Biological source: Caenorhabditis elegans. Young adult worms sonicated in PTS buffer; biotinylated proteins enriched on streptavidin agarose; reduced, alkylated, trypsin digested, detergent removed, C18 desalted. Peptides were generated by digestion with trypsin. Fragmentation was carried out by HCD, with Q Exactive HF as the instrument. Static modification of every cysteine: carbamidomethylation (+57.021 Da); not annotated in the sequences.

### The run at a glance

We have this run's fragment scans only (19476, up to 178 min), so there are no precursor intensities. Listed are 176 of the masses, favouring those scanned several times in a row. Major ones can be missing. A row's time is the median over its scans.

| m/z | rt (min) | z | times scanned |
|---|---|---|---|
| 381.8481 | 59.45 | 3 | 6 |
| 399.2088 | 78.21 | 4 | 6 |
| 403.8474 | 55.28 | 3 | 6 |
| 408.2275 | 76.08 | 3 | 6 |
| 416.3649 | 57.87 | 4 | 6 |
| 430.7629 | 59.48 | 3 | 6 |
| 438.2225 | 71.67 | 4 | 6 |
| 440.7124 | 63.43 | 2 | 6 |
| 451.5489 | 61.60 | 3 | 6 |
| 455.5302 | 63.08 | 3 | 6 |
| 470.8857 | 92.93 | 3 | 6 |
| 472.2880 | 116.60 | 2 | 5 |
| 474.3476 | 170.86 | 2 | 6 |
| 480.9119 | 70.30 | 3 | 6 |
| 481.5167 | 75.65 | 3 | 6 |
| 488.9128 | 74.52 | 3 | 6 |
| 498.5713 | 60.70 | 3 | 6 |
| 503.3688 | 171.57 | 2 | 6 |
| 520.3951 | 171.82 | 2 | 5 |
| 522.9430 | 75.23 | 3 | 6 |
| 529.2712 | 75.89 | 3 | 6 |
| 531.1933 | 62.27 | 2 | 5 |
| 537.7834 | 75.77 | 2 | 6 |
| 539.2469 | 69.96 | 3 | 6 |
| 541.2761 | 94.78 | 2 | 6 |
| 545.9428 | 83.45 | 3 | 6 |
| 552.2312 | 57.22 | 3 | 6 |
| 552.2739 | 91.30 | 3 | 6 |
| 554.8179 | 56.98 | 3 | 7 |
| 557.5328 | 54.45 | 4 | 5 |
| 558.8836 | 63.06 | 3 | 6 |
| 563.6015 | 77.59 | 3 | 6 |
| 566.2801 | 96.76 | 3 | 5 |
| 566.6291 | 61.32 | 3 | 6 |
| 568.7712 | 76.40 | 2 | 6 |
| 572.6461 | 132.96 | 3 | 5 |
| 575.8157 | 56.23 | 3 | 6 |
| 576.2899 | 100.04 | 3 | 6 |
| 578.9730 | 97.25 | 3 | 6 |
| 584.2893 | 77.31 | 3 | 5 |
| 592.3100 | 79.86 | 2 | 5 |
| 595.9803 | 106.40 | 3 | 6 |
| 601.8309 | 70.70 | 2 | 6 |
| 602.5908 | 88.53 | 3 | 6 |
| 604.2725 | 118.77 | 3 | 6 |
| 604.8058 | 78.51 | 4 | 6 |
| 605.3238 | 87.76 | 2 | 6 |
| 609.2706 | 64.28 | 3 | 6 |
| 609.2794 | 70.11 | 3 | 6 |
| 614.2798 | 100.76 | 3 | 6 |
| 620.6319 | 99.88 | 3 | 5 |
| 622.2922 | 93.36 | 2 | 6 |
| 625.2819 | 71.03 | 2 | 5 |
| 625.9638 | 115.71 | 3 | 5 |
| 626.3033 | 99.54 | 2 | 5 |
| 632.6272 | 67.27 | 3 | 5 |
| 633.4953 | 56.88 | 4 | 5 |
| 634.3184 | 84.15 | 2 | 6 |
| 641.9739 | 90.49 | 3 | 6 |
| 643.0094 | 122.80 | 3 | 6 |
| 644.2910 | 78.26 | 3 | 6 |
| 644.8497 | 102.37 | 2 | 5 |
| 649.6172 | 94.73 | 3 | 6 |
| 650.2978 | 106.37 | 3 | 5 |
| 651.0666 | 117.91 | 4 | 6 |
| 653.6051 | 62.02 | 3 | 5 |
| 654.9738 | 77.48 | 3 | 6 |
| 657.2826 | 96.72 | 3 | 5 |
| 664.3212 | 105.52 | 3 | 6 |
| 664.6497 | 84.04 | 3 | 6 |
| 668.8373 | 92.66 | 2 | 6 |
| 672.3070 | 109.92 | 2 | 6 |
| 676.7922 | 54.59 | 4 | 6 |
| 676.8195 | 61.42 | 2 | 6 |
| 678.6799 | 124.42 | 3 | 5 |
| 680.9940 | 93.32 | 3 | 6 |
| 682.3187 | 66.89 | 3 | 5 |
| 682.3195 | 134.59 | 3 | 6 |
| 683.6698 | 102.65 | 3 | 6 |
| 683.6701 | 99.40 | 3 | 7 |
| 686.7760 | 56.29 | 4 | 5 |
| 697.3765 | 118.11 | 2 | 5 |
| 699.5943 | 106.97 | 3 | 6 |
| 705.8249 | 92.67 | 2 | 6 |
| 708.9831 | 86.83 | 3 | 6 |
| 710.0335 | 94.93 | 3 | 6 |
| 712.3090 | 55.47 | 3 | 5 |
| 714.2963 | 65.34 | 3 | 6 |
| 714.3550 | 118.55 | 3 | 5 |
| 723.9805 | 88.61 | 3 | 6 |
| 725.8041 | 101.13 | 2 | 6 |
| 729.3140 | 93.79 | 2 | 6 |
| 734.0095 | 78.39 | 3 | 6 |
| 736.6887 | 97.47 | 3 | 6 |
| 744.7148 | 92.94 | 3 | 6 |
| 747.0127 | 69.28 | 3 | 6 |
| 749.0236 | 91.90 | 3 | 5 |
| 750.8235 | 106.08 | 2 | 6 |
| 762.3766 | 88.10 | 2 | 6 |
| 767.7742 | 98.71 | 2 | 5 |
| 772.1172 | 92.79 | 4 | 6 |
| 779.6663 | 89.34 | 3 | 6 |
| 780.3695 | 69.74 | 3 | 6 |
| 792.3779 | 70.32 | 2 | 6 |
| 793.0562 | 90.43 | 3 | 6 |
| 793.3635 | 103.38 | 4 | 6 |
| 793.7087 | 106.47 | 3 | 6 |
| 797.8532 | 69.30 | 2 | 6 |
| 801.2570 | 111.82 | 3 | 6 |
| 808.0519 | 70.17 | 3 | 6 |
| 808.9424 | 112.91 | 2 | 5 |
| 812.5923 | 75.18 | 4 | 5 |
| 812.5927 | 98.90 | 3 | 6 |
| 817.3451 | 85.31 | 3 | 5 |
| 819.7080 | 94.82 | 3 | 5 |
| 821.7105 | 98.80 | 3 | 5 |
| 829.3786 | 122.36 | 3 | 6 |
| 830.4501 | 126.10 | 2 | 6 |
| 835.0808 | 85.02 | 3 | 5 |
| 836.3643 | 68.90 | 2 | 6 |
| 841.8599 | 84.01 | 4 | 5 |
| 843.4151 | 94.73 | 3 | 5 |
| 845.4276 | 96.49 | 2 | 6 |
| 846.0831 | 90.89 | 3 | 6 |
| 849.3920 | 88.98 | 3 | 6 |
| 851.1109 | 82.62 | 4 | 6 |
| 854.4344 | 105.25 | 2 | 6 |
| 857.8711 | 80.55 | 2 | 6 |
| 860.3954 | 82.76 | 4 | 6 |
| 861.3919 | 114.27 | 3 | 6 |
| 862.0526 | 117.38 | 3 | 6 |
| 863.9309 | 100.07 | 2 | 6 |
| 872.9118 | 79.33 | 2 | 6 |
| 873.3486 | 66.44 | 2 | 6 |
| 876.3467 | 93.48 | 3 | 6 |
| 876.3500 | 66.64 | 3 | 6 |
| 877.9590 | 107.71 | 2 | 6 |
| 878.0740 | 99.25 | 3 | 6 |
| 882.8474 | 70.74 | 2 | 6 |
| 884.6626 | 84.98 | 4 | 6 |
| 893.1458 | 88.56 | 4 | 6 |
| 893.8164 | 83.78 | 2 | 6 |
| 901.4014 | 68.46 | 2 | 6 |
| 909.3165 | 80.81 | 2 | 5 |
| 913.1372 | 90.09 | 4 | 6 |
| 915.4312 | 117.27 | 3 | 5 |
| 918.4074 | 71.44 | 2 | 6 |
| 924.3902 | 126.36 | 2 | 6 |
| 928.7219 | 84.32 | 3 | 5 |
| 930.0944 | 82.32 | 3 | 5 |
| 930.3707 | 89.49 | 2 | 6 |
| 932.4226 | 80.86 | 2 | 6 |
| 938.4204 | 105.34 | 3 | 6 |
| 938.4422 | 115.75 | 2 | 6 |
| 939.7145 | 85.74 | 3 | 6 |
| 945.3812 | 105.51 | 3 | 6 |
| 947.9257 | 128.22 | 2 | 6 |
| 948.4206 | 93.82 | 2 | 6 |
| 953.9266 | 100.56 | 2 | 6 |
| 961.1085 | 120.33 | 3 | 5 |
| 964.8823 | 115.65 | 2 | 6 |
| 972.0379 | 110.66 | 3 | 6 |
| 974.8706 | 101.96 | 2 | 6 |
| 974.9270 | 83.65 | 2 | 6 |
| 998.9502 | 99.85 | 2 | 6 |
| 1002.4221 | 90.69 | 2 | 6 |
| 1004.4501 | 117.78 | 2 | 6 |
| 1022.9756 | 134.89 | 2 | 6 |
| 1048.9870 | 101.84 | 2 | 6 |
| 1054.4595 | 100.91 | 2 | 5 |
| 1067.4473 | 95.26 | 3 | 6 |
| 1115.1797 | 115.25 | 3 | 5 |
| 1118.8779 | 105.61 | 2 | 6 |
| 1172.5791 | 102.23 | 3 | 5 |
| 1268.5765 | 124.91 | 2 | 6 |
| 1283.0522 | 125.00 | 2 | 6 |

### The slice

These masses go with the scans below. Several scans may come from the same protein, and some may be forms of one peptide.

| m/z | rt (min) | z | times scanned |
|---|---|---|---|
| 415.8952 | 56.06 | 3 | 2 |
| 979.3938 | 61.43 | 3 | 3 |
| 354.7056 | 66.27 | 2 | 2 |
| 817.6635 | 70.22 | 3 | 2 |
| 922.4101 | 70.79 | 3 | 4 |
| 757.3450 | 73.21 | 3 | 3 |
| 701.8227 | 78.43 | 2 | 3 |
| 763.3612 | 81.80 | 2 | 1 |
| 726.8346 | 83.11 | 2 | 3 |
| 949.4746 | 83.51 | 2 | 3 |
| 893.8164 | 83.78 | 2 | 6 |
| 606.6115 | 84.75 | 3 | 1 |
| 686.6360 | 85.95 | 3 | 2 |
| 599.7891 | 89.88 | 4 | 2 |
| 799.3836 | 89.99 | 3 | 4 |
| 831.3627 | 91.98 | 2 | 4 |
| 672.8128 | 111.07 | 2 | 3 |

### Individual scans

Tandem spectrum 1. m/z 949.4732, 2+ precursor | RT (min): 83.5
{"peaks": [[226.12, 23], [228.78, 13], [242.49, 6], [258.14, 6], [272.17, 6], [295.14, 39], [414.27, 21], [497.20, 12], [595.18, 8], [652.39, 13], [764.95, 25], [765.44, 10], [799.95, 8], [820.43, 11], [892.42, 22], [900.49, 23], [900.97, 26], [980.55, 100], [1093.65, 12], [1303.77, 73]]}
Call: SDS[+79.9663]PQPLIPSRPEPAVK (tentative) / S[+79.9663]DSPQPLIPSRPEPAVK (doubtful)
The peaks do not settle the modification site.
Protein: SH3 domain-containing GRB2-like protein (dnbp-1, G5ECK4)
Labelled peaks (top candidate): {"int PQ": 226.12, "y4+": 414.27, "b5-H3PO4+": 497.20, "b5+": 595.18, "y12++": 652.39, "y14++": 764.95, "b8-H3PO4+": 820.43, "precursor-H3PO4++": 900.49, "y9+": 980.55, "y10+": 1093.65, "y12+": 1303.77}

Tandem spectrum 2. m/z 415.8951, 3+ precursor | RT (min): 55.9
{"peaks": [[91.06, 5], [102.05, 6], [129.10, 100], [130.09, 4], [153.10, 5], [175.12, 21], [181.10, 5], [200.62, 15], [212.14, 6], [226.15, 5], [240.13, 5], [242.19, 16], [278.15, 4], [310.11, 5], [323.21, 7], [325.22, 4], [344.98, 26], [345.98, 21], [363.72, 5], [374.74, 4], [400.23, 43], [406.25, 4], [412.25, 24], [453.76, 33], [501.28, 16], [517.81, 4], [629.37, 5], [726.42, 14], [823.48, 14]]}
Call: LKT[+79.9663]PPKTPQR (confident)
Protein: Tyrosine-protein phosphatase 1 (ptp-1, P28191)
Labelled peaks: {"y1+": 175.12, "y3++": 200.62, "int PK": 226.15, "b2+": 242.19, "int KT[+79.9663]": 310.11, "int PPK": 323.21, "b3-H3PO4+": 325.22, "y6++": 363.72, "b7-H3PO4++": 374.74, "y3+": 400.23, "y7++": 412.25, "y8-H3PO4++": 453.76, "y4+": 501.28, "y9-H3PO4++": 517.81, "y5+": 629.37, "y6+": 726.42, "y7+": 823.48}

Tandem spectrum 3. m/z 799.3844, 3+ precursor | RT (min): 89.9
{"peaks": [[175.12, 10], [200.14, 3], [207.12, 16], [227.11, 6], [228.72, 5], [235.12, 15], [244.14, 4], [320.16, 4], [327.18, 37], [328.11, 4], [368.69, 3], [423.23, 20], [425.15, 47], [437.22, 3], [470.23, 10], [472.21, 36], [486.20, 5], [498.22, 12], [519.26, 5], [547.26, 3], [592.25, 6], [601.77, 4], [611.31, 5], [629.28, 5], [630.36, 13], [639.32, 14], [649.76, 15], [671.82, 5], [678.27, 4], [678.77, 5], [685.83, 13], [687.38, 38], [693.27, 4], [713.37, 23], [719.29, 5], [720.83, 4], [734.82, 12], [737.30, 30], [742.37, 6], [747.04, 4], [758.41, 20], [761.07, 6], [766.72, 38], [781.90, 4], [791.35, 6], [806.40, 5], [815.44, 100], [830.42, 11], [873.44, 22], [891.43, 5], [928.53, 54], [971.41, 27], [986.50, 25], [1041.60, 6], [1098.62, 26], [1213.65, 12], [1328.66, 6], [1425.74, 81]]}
Call: SRT[+79.9663]PTNPHPDDGLLGAGPSSALR (confident)
Protein: CID domain-containing protein (nrd-1, O01864)
Labelled peaks: {"y1+": 175.12, "int PH-CO": 207.12, "b2-NH3+": 227.11, "int PH": 235.12, "b2+": 244.14, "b3-H3PO4+": 327.18, "int PDD": 328.11, "b7-H3PO4++": 368.69, "b3+": 425.15, "b8-H3PO4++": 437.22, "b8++": 486.20, "int PDDGL": 498.22, "int PTNPH": 547.26, "b10++": 592.25, "b12-H3PO4++": 629.28, "y6+": 630.36, "b6-H3PO4+": 639.32, "b11++": 649.76, "b12++": 678.27, "b12++ iso1": 678.77, "b13-H3PO4++": 685.83, "y7+": 687.38, "y15++": 713.37, "b6-H2O+": 719.29, "b13++": 734.82, "b6+": 737.30, "b14-H3PO4++": 742.37, "y8+": 758.41, "precursor-H3PO4+++": 766.72, "y16++": 781.90, "b14++": 791.35, "b16-H3PO4++": 806.40, "y9+": 815.44, "y17++": 830.42, "b8-H3PO4+": 873.44, "y10+": 928.53, "b8+": 971.41, "y20++": 986.50, "y11+": 1041.60, "y12+": 1098.62, "y13+": 1213.65, "y15+": 1425.74}

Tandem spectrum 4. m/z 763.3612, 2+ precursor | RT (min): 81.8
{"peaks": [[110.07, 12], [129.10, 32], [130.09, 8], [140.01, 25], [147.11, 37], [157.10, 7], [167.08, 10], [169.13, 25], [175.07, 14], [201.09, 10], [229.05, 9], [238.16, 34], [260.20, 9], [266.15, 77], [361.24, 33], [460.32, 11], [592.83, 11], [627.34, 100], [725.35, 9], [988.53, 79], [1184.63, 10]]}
Call: SSS[+79.9663]PVGEDQVVTIK (confident)
Protein: Tyrosine-protein phosphatase 1 (ptp-1, P28191)
Labelled peaks: {"y1-H2O+": 129.10, "y1-NH3+": 130.09, "y1+": 147.11, "int VG": 157.10, "b2+": 175.07, "y2+": 260.20, "y3+": 361.24, "y4+": 460.32, "y11++": 592.83, "y12-H3PO4++": 627.34, "y9+": 988.53}

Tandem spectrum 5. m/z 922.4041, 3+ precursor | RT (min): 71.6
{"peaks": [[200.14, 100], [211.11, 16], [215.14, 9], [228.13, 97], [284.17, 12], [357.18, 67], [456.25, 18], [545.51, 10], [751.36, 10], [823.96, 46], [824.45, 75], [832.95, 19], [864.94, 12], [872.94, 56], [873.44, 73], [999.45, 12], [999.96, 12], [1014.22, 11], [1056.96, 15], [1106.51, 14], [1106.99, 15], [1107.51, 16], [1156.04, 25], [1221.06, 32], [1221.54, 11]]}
Call: none found

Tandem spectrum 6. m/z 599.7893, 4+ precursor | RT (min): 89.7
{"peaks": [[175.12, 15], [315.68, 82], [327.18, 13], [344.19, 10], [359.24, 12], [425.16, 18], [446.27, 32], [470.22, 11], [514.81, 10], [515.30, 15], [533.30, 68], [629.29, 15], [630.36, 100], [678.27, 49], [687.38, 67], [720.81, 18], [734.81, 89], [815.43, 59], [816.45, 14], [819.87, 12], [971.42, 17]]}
The same neutral mass as scan 3, at another charge and at about the same time. The peaks in common include scan 3's b3+, b8+, b12++, b13++, y1+, y6+, y7+ and y9+.
Call: SRT[+79.9663]PTNPHPDDGLLGAGPSSALR (leaning) / S[+79.9663]RTPTNPHPDDGLLGAGPSSALR (doubtful)
The peaks do not settle the modification site.
Protein: CID domain-containing protein (nrd-1, O01864)
Labelled peaks (top candidate): {"y1+": 175.12, "y6++": 315.68, "b3-H3PO4+": 327.18, "y7++": 344.19, "y3+": 359.24, "b3+": 425.16, "y4+": 446.27, "y5-H2O+": 515.30, "y5+": 533.30, "b12-H3PO4++": 629.29, "y6+": 630.36, "b12++": 678.27, "y7+": 687.38, "b13++": 734.81, "y9+": 815.43, "b15++": 819.87, "b8+": 971.42}

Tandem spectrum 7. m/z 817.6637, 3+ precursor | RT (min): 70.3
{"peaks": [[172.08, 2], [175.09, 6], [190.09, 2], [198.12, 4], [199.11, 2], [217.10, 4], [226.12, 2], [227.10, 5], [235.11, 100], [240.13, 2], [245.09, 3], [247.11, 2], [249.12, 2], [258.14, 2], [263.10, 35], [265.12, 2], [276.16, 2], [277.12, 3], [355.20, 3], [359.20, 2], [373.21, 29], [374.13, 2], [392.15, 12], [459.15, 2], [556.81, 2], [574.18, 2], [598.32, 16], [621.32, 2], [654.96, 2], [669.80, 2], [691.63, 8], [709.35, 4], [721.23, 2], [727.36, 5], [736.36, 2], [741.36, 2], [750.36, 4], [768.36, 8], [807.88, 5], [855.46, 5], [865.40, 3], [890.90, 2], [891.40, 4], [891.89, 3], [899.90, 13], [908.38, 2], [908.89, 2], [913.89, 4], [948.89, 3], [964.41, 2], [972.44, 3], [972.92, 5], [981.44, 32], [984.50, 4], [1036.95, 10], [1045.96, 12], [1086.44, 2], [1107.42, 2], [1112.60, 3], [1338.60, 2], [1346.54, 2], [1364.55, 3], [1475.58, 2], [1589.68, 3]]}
Call: DFEYS[+79.9663]DDEEEKEKEPQPEK (confident)
Protein: CID domain-containing protein (nrd-1, O01864)
Labelled peaks: {"int PQ-CO": 198.12, "int EP-CO": 199.11, "int PQ": 226.12, "int EP": 227.10, "a2+": 235.11, "b2-H2O+": 245.09, "int FE-CO": 249.12, "y2-H2O+": 258.14, "b2+": 263.10, "y2+": 276.16, "int FE": 277.12, "y3-H2O+": 355.20, "y3+": 373.21, "b3-H2O+": 374.13, "b3+": 392.15, "y9++": 556.81, "y5+": 598.32, "y10++": 621.32, "y6-H2O+": 709.35, "y6+": 727.36, "y12-H2O++": 741.36, "y12++": 750.36, "y13++": 807.88, "y7+": 855.46, "y14++": 865.40, "y15-H3PO4++": 899.90, "y15++": 948.89, "y16-H3PO4++": 981.44, "y8+": 984.50, "y17-H3PO4++": 1045.96, "y17-NH3++": 1086.44, "y9+": 1112.60}

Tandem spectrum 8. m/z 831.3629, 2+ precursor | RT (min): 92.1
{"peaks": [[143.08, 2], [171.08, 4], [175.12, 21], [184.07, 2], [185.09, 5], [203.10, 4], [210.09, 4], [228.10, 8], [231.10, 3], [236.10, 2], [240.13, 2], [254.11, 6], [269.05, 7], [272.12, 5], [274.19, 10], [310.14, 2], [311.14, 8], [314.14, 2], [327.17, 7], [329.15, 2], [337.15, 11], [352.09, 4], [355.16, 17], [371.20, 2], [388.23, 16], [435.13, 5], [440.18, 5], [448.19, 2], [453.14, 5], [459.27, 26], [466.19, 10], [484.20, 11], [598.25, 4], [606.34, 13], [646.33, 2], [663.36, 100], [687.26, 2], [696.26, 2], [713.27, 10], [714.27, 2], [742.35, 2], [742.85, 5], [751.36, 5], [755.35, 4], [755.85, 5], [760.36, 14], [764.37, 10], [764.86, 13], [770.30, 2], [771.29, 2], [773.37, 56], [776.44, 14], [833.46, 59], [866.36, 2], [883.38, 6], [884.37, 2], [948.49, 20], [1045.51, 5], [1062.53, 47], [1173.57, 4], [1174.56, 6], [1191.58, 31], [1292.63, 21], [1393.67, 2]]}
Call: ST[+79.9663]TTENDGIGFANVR (leaning) / S[+79.9663]TTTENDGIGFANVR (doubtful)
The peaks do not settle the modification site.
Protein: SH3 domain-containing GRB2-like protein (dnbp-1, G5ECK4)
Labelled peaks (top candidate): {"b2-H3PO4+": 171.08, "y1+": 175.12, "int TT-H2O": 185.09, "int TT": 203.10, "int TE": 231.10, "b2+": 269.05, "b3-H3PO4+": 272.12, "y2+": 274.19, "b3-H2O+": 352.09, "y3-NH3+": 371.20, "y3+": 388.23, "b4-H2O+": 453.14, "y4+": 459.27, "y5+": 606.34, "y6-NH3+": 646.33, "y6+": 663.36, "y7+": 776.44, "y8+": 833.46, "y9+": 948.49, "y10-NH3+": 1045.51, "y10+": 1062.53, "y11-H2O+": 1173.57, "y11-NH3+": 1174.56, "y11+": 1191.58, "y12+": 1292.63, "y13+": 1393.67}

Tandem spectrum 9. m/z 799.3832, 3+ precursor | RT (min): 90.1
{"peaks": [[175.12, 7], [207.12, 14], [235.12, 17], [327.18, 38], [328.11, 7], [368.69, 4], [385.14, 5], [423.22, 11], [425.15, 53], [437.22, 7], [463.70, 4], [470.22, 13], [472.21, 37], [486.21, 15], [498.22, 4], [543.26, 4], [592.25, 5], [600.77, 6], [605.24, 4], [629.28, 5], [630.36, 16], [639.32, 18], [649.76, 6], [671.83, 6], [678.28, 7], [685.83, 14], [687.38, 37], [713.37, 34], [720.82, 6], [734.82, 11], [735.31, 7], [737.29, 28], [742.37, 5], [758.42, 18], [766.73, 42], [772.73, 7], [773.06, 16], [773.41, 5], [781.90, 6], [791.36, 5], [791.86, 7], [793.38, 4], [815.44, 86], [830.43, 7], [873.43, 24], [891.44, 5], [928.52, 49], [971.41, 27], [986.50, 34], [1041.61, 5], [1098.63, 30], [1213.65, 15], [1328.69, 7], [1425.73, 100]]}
Same precursor as scan 3 and at about the same time. The peaks in common include that scan's y11+, y12+, y13+, y15+, y15++, y16++, y17++ and y20++.
Call: SRT[+79.9663]PTNPHPDDGLLGAGPSSALR (fairly confident) / S[+79.9663]RTPTNPHPDDGLLGAGPSSALR (doubtful)
The peaks do not settle the modification site.
Protein: CID domain-containing protein (nrd-1, O01864)
Labelled peaks (top candidate): {"y1+": 175.12, "int PH-CO": 207.12, "int PH": 235.12, "b3-H3PO4+": 327.18, "int PDD": 328.11, "b7-H3PO4++": 368.69, "int PDDG": 385.14, "b3+": 425.15, "b8-H3PO4++": 437.22, "b8++": 486.21, "int PDDGL": 498.22, "b10-H3PO4++": 543.26, "b10++": 592.25, "b11-H3PO4++": 600.77, "b5-H2O+": 605.24, "b12-H3PO4++": 629.28, "y6+": 630.36, "b6-H3PO4+": 639.32, "b11++": 649.76, "b12++": 678.28, "b13-H3PO4++": 685.83, "y7+": 687.38, "y15++": 713.37, "b13++": 734.82, "b6+": 737.29, "b14-H3PO4++": 742.37, "y8+": 758.42, "precursor-H3PO4+++": 766.73, "y16++": 781.90, "b14++": 791.36, "b14++ iso1": 791.86, "precursor-H2O+++": 793.38, "y9+": 815.44, "y17++": 830.43, "b8-H3PO4+": 873.43, "y10+": 928.52, "b8+": 971.41, "y20++": 986.50, "y11+": 1041.61, "y12+": 1098.63, "y13+": 1213.65, "y14+": 1328.69, "y15+": 1425.73}

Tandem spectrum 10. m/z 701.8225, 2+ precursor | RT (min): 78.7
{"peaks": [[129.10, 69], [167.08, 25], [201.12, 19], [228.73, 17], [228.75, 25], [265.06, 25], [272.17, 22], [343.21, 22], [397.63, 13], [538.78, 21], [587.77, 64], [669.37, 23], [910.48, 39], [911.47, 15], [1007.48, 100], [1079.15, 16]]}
Call: DIPS[+79.9663]PNENIAPR (fairly confident)
Protein: Structural maintenance of chromosomes protein 6 homolog smc-6 (smc-6, G5EG17)
Labelled peaks: {"a2+": 201.12, "y2+": 272.17, "y3+": 343.21, "y10-H3PO4++": 538.78, "y10++": 587.77, "y8+": 910.48}

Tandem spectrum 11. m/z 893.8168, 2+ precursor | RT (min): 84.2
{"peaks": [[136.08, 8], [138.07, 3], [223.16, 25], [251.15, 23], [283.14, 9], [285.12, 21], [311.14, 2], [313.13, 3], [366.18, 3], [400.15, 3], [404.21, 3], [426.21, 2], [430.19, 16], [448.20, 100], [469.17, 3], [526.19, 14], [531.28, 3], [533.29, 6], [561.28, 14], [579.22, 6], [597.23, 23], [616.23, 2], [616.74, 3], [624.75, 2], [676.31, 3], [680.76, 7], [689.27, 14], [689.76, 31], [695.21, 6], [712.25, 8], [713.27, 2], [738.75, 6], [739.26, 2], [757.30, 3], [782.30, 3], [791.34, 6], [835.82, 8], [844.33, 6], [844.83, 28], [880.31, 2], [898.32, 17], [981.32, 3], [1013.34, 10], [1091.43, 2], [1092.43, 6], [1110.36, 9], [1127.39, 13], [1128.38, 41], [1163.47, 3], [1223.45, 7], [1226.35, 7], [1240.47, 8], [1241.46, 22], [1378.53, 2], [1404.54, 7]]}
Call: not identified

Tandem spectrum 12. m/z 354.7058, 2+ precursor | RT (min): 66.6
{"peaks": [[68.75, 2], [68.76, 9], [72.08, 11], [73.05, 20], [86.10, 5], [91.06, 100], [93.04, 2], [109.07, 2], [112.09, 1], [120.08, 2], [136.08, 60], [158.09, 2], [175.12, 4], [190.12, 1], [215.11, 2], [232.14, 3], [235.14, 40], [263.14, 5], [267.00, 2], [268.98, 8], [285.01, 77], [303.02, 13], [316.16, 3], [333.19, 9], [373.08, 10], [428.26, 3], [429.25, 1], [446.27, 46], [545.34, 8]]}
Call: no confident match

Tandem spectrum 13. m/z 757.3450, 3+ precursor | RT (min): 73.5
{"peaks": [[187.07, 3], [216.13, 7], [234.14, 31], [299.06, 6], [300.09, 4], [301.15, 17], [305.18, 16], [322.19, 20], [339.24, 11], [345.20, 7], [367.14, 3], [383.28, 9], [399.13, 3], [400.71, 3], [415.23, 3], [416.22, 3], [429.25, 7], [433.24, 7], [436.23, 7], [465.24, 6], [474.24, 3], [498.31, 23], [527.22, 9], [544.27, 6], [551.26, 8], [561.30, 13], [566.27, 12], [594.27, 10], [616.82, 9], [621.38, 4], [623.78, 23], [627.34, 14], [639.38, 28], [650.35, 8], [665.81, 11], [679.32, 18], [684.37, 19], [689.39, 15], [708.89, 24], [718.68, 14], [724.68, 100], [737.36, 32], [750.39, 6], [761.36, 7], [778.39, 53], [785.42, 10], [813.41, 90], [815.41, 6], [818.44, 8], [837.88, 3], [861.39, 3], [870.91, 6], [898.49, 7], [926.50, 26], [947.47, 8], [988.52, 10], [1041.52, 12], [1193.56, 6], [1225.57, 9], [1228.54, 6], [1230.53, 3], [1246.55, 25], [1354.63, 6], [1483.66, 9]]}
Call: RILDEGEIDS[+79.9663]DEEKQQASK (confident)
Protein: Small Nuclear RNA (snRNA) Associated protein (sna-2, Q94050)
Labelled peaks: {"int EG": 187.07, "y2-H2O+": 216.13, "y2+": 234.14, "y3+": 305.18, "y6++": 345.20, "b3+": 383.28, "y7-H2O++": 400.71, "y4-H2O+": 415.23, "y4-NH3+": 416.22, "y4+": 433.24, "y8-H2O++": 465.24, "y8++": 474.24, "b4+": 498.31, "y5-NH3+": 544.27, "y5+": 561.30, "y10-H3PO4++": 566.27, "y11-H3PO4++": 623.78, "b5+": 627.34, "b6+": 684.37, "y6+": 689.39, "precursor-H3PO4+++": 724.68, "a7+": 785.42, "b7+": 813.41, "y7+": 818.44, "y15-H3PO4++": 837.88, "a8+": 898.49, "b8+": 926.50, "b9+": 1041.52, "b11-H3PO4+": 1225.57, "y11-H3PO4+": 1246.55, "b12-H3PO4+": 1354.63, "b13-H3PO4+": 1483.66}

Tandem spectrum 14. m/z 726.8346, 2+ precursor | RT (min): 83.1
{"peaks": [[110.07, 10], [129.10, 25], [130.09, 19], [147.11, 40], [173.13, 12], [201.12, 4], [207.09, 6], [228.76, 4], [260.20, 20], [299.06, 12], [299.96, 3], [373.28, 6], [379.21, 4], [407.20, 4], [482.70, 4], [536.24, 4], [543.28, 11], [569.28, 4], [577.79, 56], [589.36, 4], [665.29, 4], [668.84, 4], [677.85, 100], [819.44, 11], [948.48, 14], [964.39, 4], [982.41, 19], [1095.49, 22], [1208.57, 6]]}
Call: SLS[+79.9663]HEETSELLK (confident)
Protein: Importin subunit alpha-1 (ima-1, Q22560)
Labelled peaks: {"imm H": 110.07, "y1-H2O+": 129.10, "y1-NH3+": 130.09, "y1+": 147.11, "a2+": 173.13, "b2+": 201.12, "y2+": 260.20, "y3+": 373.28, "b4-H3PO4+": 407.20, "b5-H3PO4+": 536.24, "y9++": 543.28, "y10-H3PO4++": 577.79, "y5+": 589.36, "b6-H3PO4+": 665.29, "precursor-H3PO4++": 677.85, "y7+": 819.44, "y8+": 948.48, "b9-H3PO4+": 982.41, "b10-H3PO4+": 1095.49, "b11-H3PO4+": 1208.57}

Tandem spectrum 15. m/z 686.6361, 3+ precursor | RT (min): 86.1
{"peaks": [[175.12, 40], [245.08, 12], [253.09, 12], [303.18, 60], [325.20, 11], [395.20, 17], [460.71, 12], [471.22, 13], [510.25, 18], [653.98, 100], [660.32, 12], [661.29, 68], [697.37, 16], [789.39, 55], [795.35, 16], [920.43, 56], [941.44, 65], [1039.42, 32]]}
Call: RVS[+79.9663]DSGIEDVMKNDEQR (leaning) / RVSDS[+79.9663]GIEDVMKNDEQR (doubtful)
The peaks do not settle the modification site.
Protein: Sterol regulatory element-binding protein cleavage-activating protein (scp-1, Q18968)
Labelled peaks (top candidate): {"y1+": 175.12, "int ED": 245.08, "y2+": 303.18, "b3-H3PO4+": 325.20, "y6++": 395.20, "y7++": 460.71, "b9-H3PO4++": 471.22, "y8++": 510.25, "precursor-H3PO4+++": 653.98, "y5+": 661.29, "b7-H3PO4+": 697.37, "y6+": 789.39, "b7+": 795.35, "y7+": 920.43, "b9-H3PO4+": 941.44, "b9+": 1039.42}

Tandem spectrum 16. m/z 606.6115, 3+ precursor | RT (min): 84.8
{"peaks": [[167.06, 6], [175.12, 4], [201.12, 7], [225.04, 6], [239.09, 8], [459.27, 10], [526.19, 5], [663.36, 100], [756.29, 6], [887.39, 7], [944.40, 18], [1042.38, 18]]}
Call: RS[+79.9663]TTTENDGIGFANVR (doubtful) / RSTT[+79.9663]TENDGIGFANVR (doubtful) / RST[+79.9663]TTENDGIGFANVR (doubtful) / RSTTT[+79.9663]ENDGIGFANVR (doubtful)
The peaks do not settle the modification site.
Protein: SH3 domain-containing GRB2-like protein (dnbp-1, G5ECK4)
Labelled peaks (top candidate): {"y1+": 175.12, "y4+": 459.27, "y6+": 663.36, "b6+": 756.29, "b8-H3PO4+": 887.39, "b9-H3PO4+": 944.40, "b9+": 1042.38}

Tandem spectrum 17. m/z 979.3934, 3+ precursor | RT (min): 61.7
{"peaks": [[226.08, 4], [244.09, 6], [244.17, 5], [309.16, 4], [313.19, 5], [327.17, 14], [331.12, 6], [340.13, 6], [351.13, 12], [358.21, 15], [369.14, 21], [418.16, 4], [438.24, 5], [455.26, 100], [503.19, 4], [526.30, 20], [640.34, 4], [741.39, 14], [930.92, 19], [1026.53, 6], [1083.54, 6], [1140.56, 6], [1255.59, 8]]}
Call: not identified

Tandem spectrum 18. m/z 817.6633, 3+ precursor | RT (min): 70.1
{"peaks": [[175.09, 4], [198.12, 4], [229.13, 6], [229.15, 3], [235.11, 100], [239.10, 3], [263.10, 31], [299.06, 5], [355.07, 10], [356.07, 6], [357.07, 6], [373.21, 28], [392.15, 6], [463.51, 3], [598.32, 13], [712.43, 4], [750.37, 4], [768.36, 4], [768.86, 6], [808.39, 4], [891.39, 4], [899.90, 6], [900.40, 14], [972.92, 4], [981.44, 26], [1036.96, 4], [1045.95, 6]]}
The same precursor as scan 7 and at about the same time. Recurring here: that scan's b2+, b3+, y3+, y5+ and y12++.
Call: DFEYS[+79.9663]DDEEEKEKEPQPEK (fairly confident)
Protein: CID domain-containing protein (nrd-1, O01864)
Labelled peaks: {"a2+": 235.11, "b2+": 263.10, "y3+": 373.21, "b3+": 392.15, "y5+": 598.32, "y12++": 750.37, "y15-H3PO4++": 899.90, "y16-H3PO4++": 981.44, "y17-H3PO4++": 1045.95}

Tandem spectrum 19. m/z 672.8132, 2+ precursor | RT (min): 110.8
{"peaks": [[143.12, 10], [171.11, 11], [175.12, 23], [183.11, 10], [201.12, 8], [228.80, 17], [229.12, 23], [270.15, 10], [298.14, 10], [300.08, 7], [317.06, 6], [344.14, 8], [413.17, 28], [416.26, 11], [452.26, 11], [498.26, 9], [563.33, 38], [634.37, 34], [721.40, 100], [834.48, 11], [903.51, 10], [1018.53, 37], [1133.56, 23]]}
Call: IDDS[+79.9663]LSAFQLR (confident)
Protein: Potassium channel domain-containing protein (twk-2, A0A2X0RDZ3)
Labelled peaks: {"y1+": 175.12, "a2+": 201.12, "b2+": 229.12, "b3+": 344.14, "b4-H3PO4+": 413.17, "y3+": 416.26, "y8-H3PO4++": 452.26, "y4+": 563.33, "y5+": 634.37, "y6+": 721.40, "y7+": 834.48, "y8-H3PO4+": 903.51, "y9-H3PO4+": 1018.53, "y10-H3PO4+": 1133.56}

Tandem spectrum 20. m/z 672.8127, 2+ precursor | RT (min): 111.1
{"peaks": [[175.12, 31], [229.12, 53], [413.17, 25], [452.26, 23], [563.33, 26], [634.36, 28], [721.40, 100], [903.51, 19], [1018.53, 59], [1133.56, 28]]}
The same precursor as scan 19 and at about the same time. Recurring here: that scan's b2+, y1+, y4+, y5+ and y6+.
Call: IDDS[+79.9663]LSAFQLR (confident)
Protein: Potassium channel domain-containing protein (twk-2, A0A2X0RDZ3)
Labelled peaks: {"y1+": 175.12, "b2+": 229.12, "b4-H3PO4+": 413.17, "y8-H3PO4++": 452.26, "y4+": 563.33, "y5+": 634.36, "y6+": 721.40, "y8-H3PO4+": 903.51, "y9-H3PO4+": 1018.53, "y10-H3PO4+": 1133.56}

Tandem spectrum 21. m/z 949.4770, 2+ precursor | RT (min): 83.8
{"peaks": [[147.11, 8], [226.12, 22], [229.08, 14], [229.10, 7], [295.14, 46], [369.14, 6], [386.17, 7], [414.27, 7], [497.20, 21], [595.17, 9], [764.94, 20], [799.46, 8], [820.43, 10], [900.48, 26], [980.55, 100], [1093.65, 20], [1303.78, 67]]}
Call: SDS[+79.9663]PQPLIPSRPEPAVK (fairly confident) / S[+79.9663]DSPQPLIPSRPEPAVK (doubtful)
The peaks do not settle the modification site.
Protein: SH3 domain-containing GRB2-like protein (dnbp-1, G5ECK4)
Labelled peaks (top candidate): {"y1+": 147.11, "int PQ": 226.12, "b4-H3PO4+": 369.14, "y4+": 414.27, "b5-H3PO4+": 497.20, "b5+": 595.17, "y14++": 764.94, "y15-H3PO4++": 799.46, "b8-H3PO4+": 820.43, "precursor-H3PO4++": 900.48, "y9+": 980.55, "y10+": 1093.65, "y12+": 1303.78}

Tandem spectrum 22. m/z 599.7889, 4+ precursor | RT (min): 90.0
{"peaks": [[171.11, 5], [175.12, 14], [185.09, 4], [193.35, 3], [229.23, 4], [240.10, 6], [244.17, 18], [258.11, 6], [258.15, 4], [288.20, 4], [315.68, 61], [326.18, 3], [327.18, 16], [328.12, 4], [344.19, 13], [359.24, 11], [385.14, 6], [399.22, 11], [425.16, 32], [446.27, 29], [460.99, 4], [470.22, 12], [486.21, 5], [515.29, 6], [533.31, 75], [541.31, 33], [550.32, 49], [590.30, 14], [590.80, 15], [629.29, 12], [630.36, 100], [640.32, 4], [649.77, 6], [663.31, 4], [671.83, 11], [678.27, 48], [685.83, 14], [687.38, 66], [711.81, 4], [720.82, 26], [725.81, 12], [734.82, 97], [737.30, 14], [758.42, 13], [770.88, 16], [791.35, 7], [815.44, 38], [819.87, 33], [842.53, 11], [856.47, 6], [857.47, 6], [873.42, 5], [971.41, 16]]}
The same neutral mass as scan 9, at another charge and at about the same time. Shared peaks include that scan's b12++, b13++, b14++, y1+, y6+, y7+, y8+ and y9+.
Call: SRT[+79.9663]PTNPHPDDGLLGAGPSSALR (fairly confident) / S[+79.9663]RTPTNPHPDDGLLGAGPSSALR (doubtful)
The peaks do not settle the modification site.
Protein: CID domain-containing protein (nrd-1, O01864)
Labelled peaks (top candidate): {"int GL": 171.11, "y1+": 175.12, "int PS": 185.09, "y5-H2O++": 258.15, "y2+": 288.20, "y6++": 315.68, "b3-H3PO4+": 327.18, "int PDD": 328.12, "y7++": 344.19, "y3+": 359.24, "int PDDG": 385.14, "y9-H2O++": 399.22, "b3+": 425.16, "y4+": 446.27, "b8++": 486.21, "y5-H2O+": 515.29, "y5+": 533.31, "b12-H3PO4++": 629.29, "y6+": 630.36, "b11++": 649.77, "b12++": 678.27, "b13-H3PO4++": 685.83, "y7+": 687.38, "b13-H2O++": 725.81, "b13++": 734.82, "b6+": 737.30, "y8+": 758.42, "b15-H3PO4++": 770.88, "b14++": 791.35, "y9+": 815.44, "b15++": 819.87, "b8+": 971.41}

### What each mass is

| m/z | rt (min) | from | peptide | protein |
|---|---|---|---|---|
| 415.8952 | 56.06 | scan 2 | LKT[+79.9663]PPKTPQR | ptp-1 |
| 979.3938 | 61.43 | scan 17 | no label | - |
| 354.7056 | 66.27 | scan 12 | no label | - |
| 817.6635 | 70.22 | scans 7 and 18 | DFEYS[+79.9663]DDEEEKEKEPQPEK | nrd-1 |
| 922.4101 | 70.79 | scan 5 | no label | - |
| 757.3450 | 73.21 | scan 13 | RILDEGEIDS[+79.9663]DEEKQQASK | sna-2 |
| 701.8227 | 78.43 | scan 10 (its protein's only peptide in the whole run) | DIPS[+79.9663]PNENIAPR | smc-6 (rests on one peptide) |
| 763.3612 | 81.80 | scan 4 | SSS[+79.9663]PVGEDQVVTIK | ptp-1 |
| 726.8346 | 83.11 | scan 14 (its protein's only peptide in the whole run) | SLS[+79.9663]HEETSELLK | ima-1 (rests on one peptide) |
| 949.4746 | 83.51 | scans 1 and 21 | SDS[+79.9663]PQPLIPSRPEPAVK (site uncertain) | dnbp-1 |
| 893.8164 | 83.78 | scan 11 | no label | - |
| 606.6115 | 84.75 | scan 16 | RS[+79.9663]TTTENDGIGFANVR (site uncertain) | dnbp-1 |
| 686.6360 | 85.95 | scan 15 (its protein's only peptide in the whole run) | RVS[+79.9663]DSGIEDVMKNDEQR (site uncertain) | scp-1 (rests on one peptide) |
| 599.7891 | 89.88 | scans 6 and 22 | SRT[+79.9663]PTNPHPDDGLLGAGPSSALR (site uncertain) | nrd-1 |
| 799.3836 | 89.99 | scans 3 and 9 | SRT[+79.9663]PTNPHPDDGLLGAGPSSALR | nrd-1 |
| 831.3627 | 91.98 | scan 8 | ST[+79.9663]TTENDGIGFANVR (site uncertain) | dnbp-1 |
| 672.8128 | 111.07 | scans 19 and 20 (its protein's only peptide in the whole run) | IDDS[+79.9663]LSAFQLR | twk-2 (rests on one peptide) |

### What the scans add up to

- Scans 1, 8, 16 and 21: 3 peptides of SH3 domain-containing GRB2-like protein (dnbp-1, G5ECK4). These scans cover residues 242-257 and 1351-1367 of its 1523 residues.
- Scans 2 and 4: 2 peptides of Tyrosine-protein phosphatase 1 (ptp-1, P28191). These scans cover residues 313-322 and 606-619 of its 1026 residues.
- Scans 3, 6, 7, 9, 18 and 22: 2 peptides of CID domain-containing protein (nrd-1, O01864). These scans cover residues 180-202 and 285-303 of its 988 residues.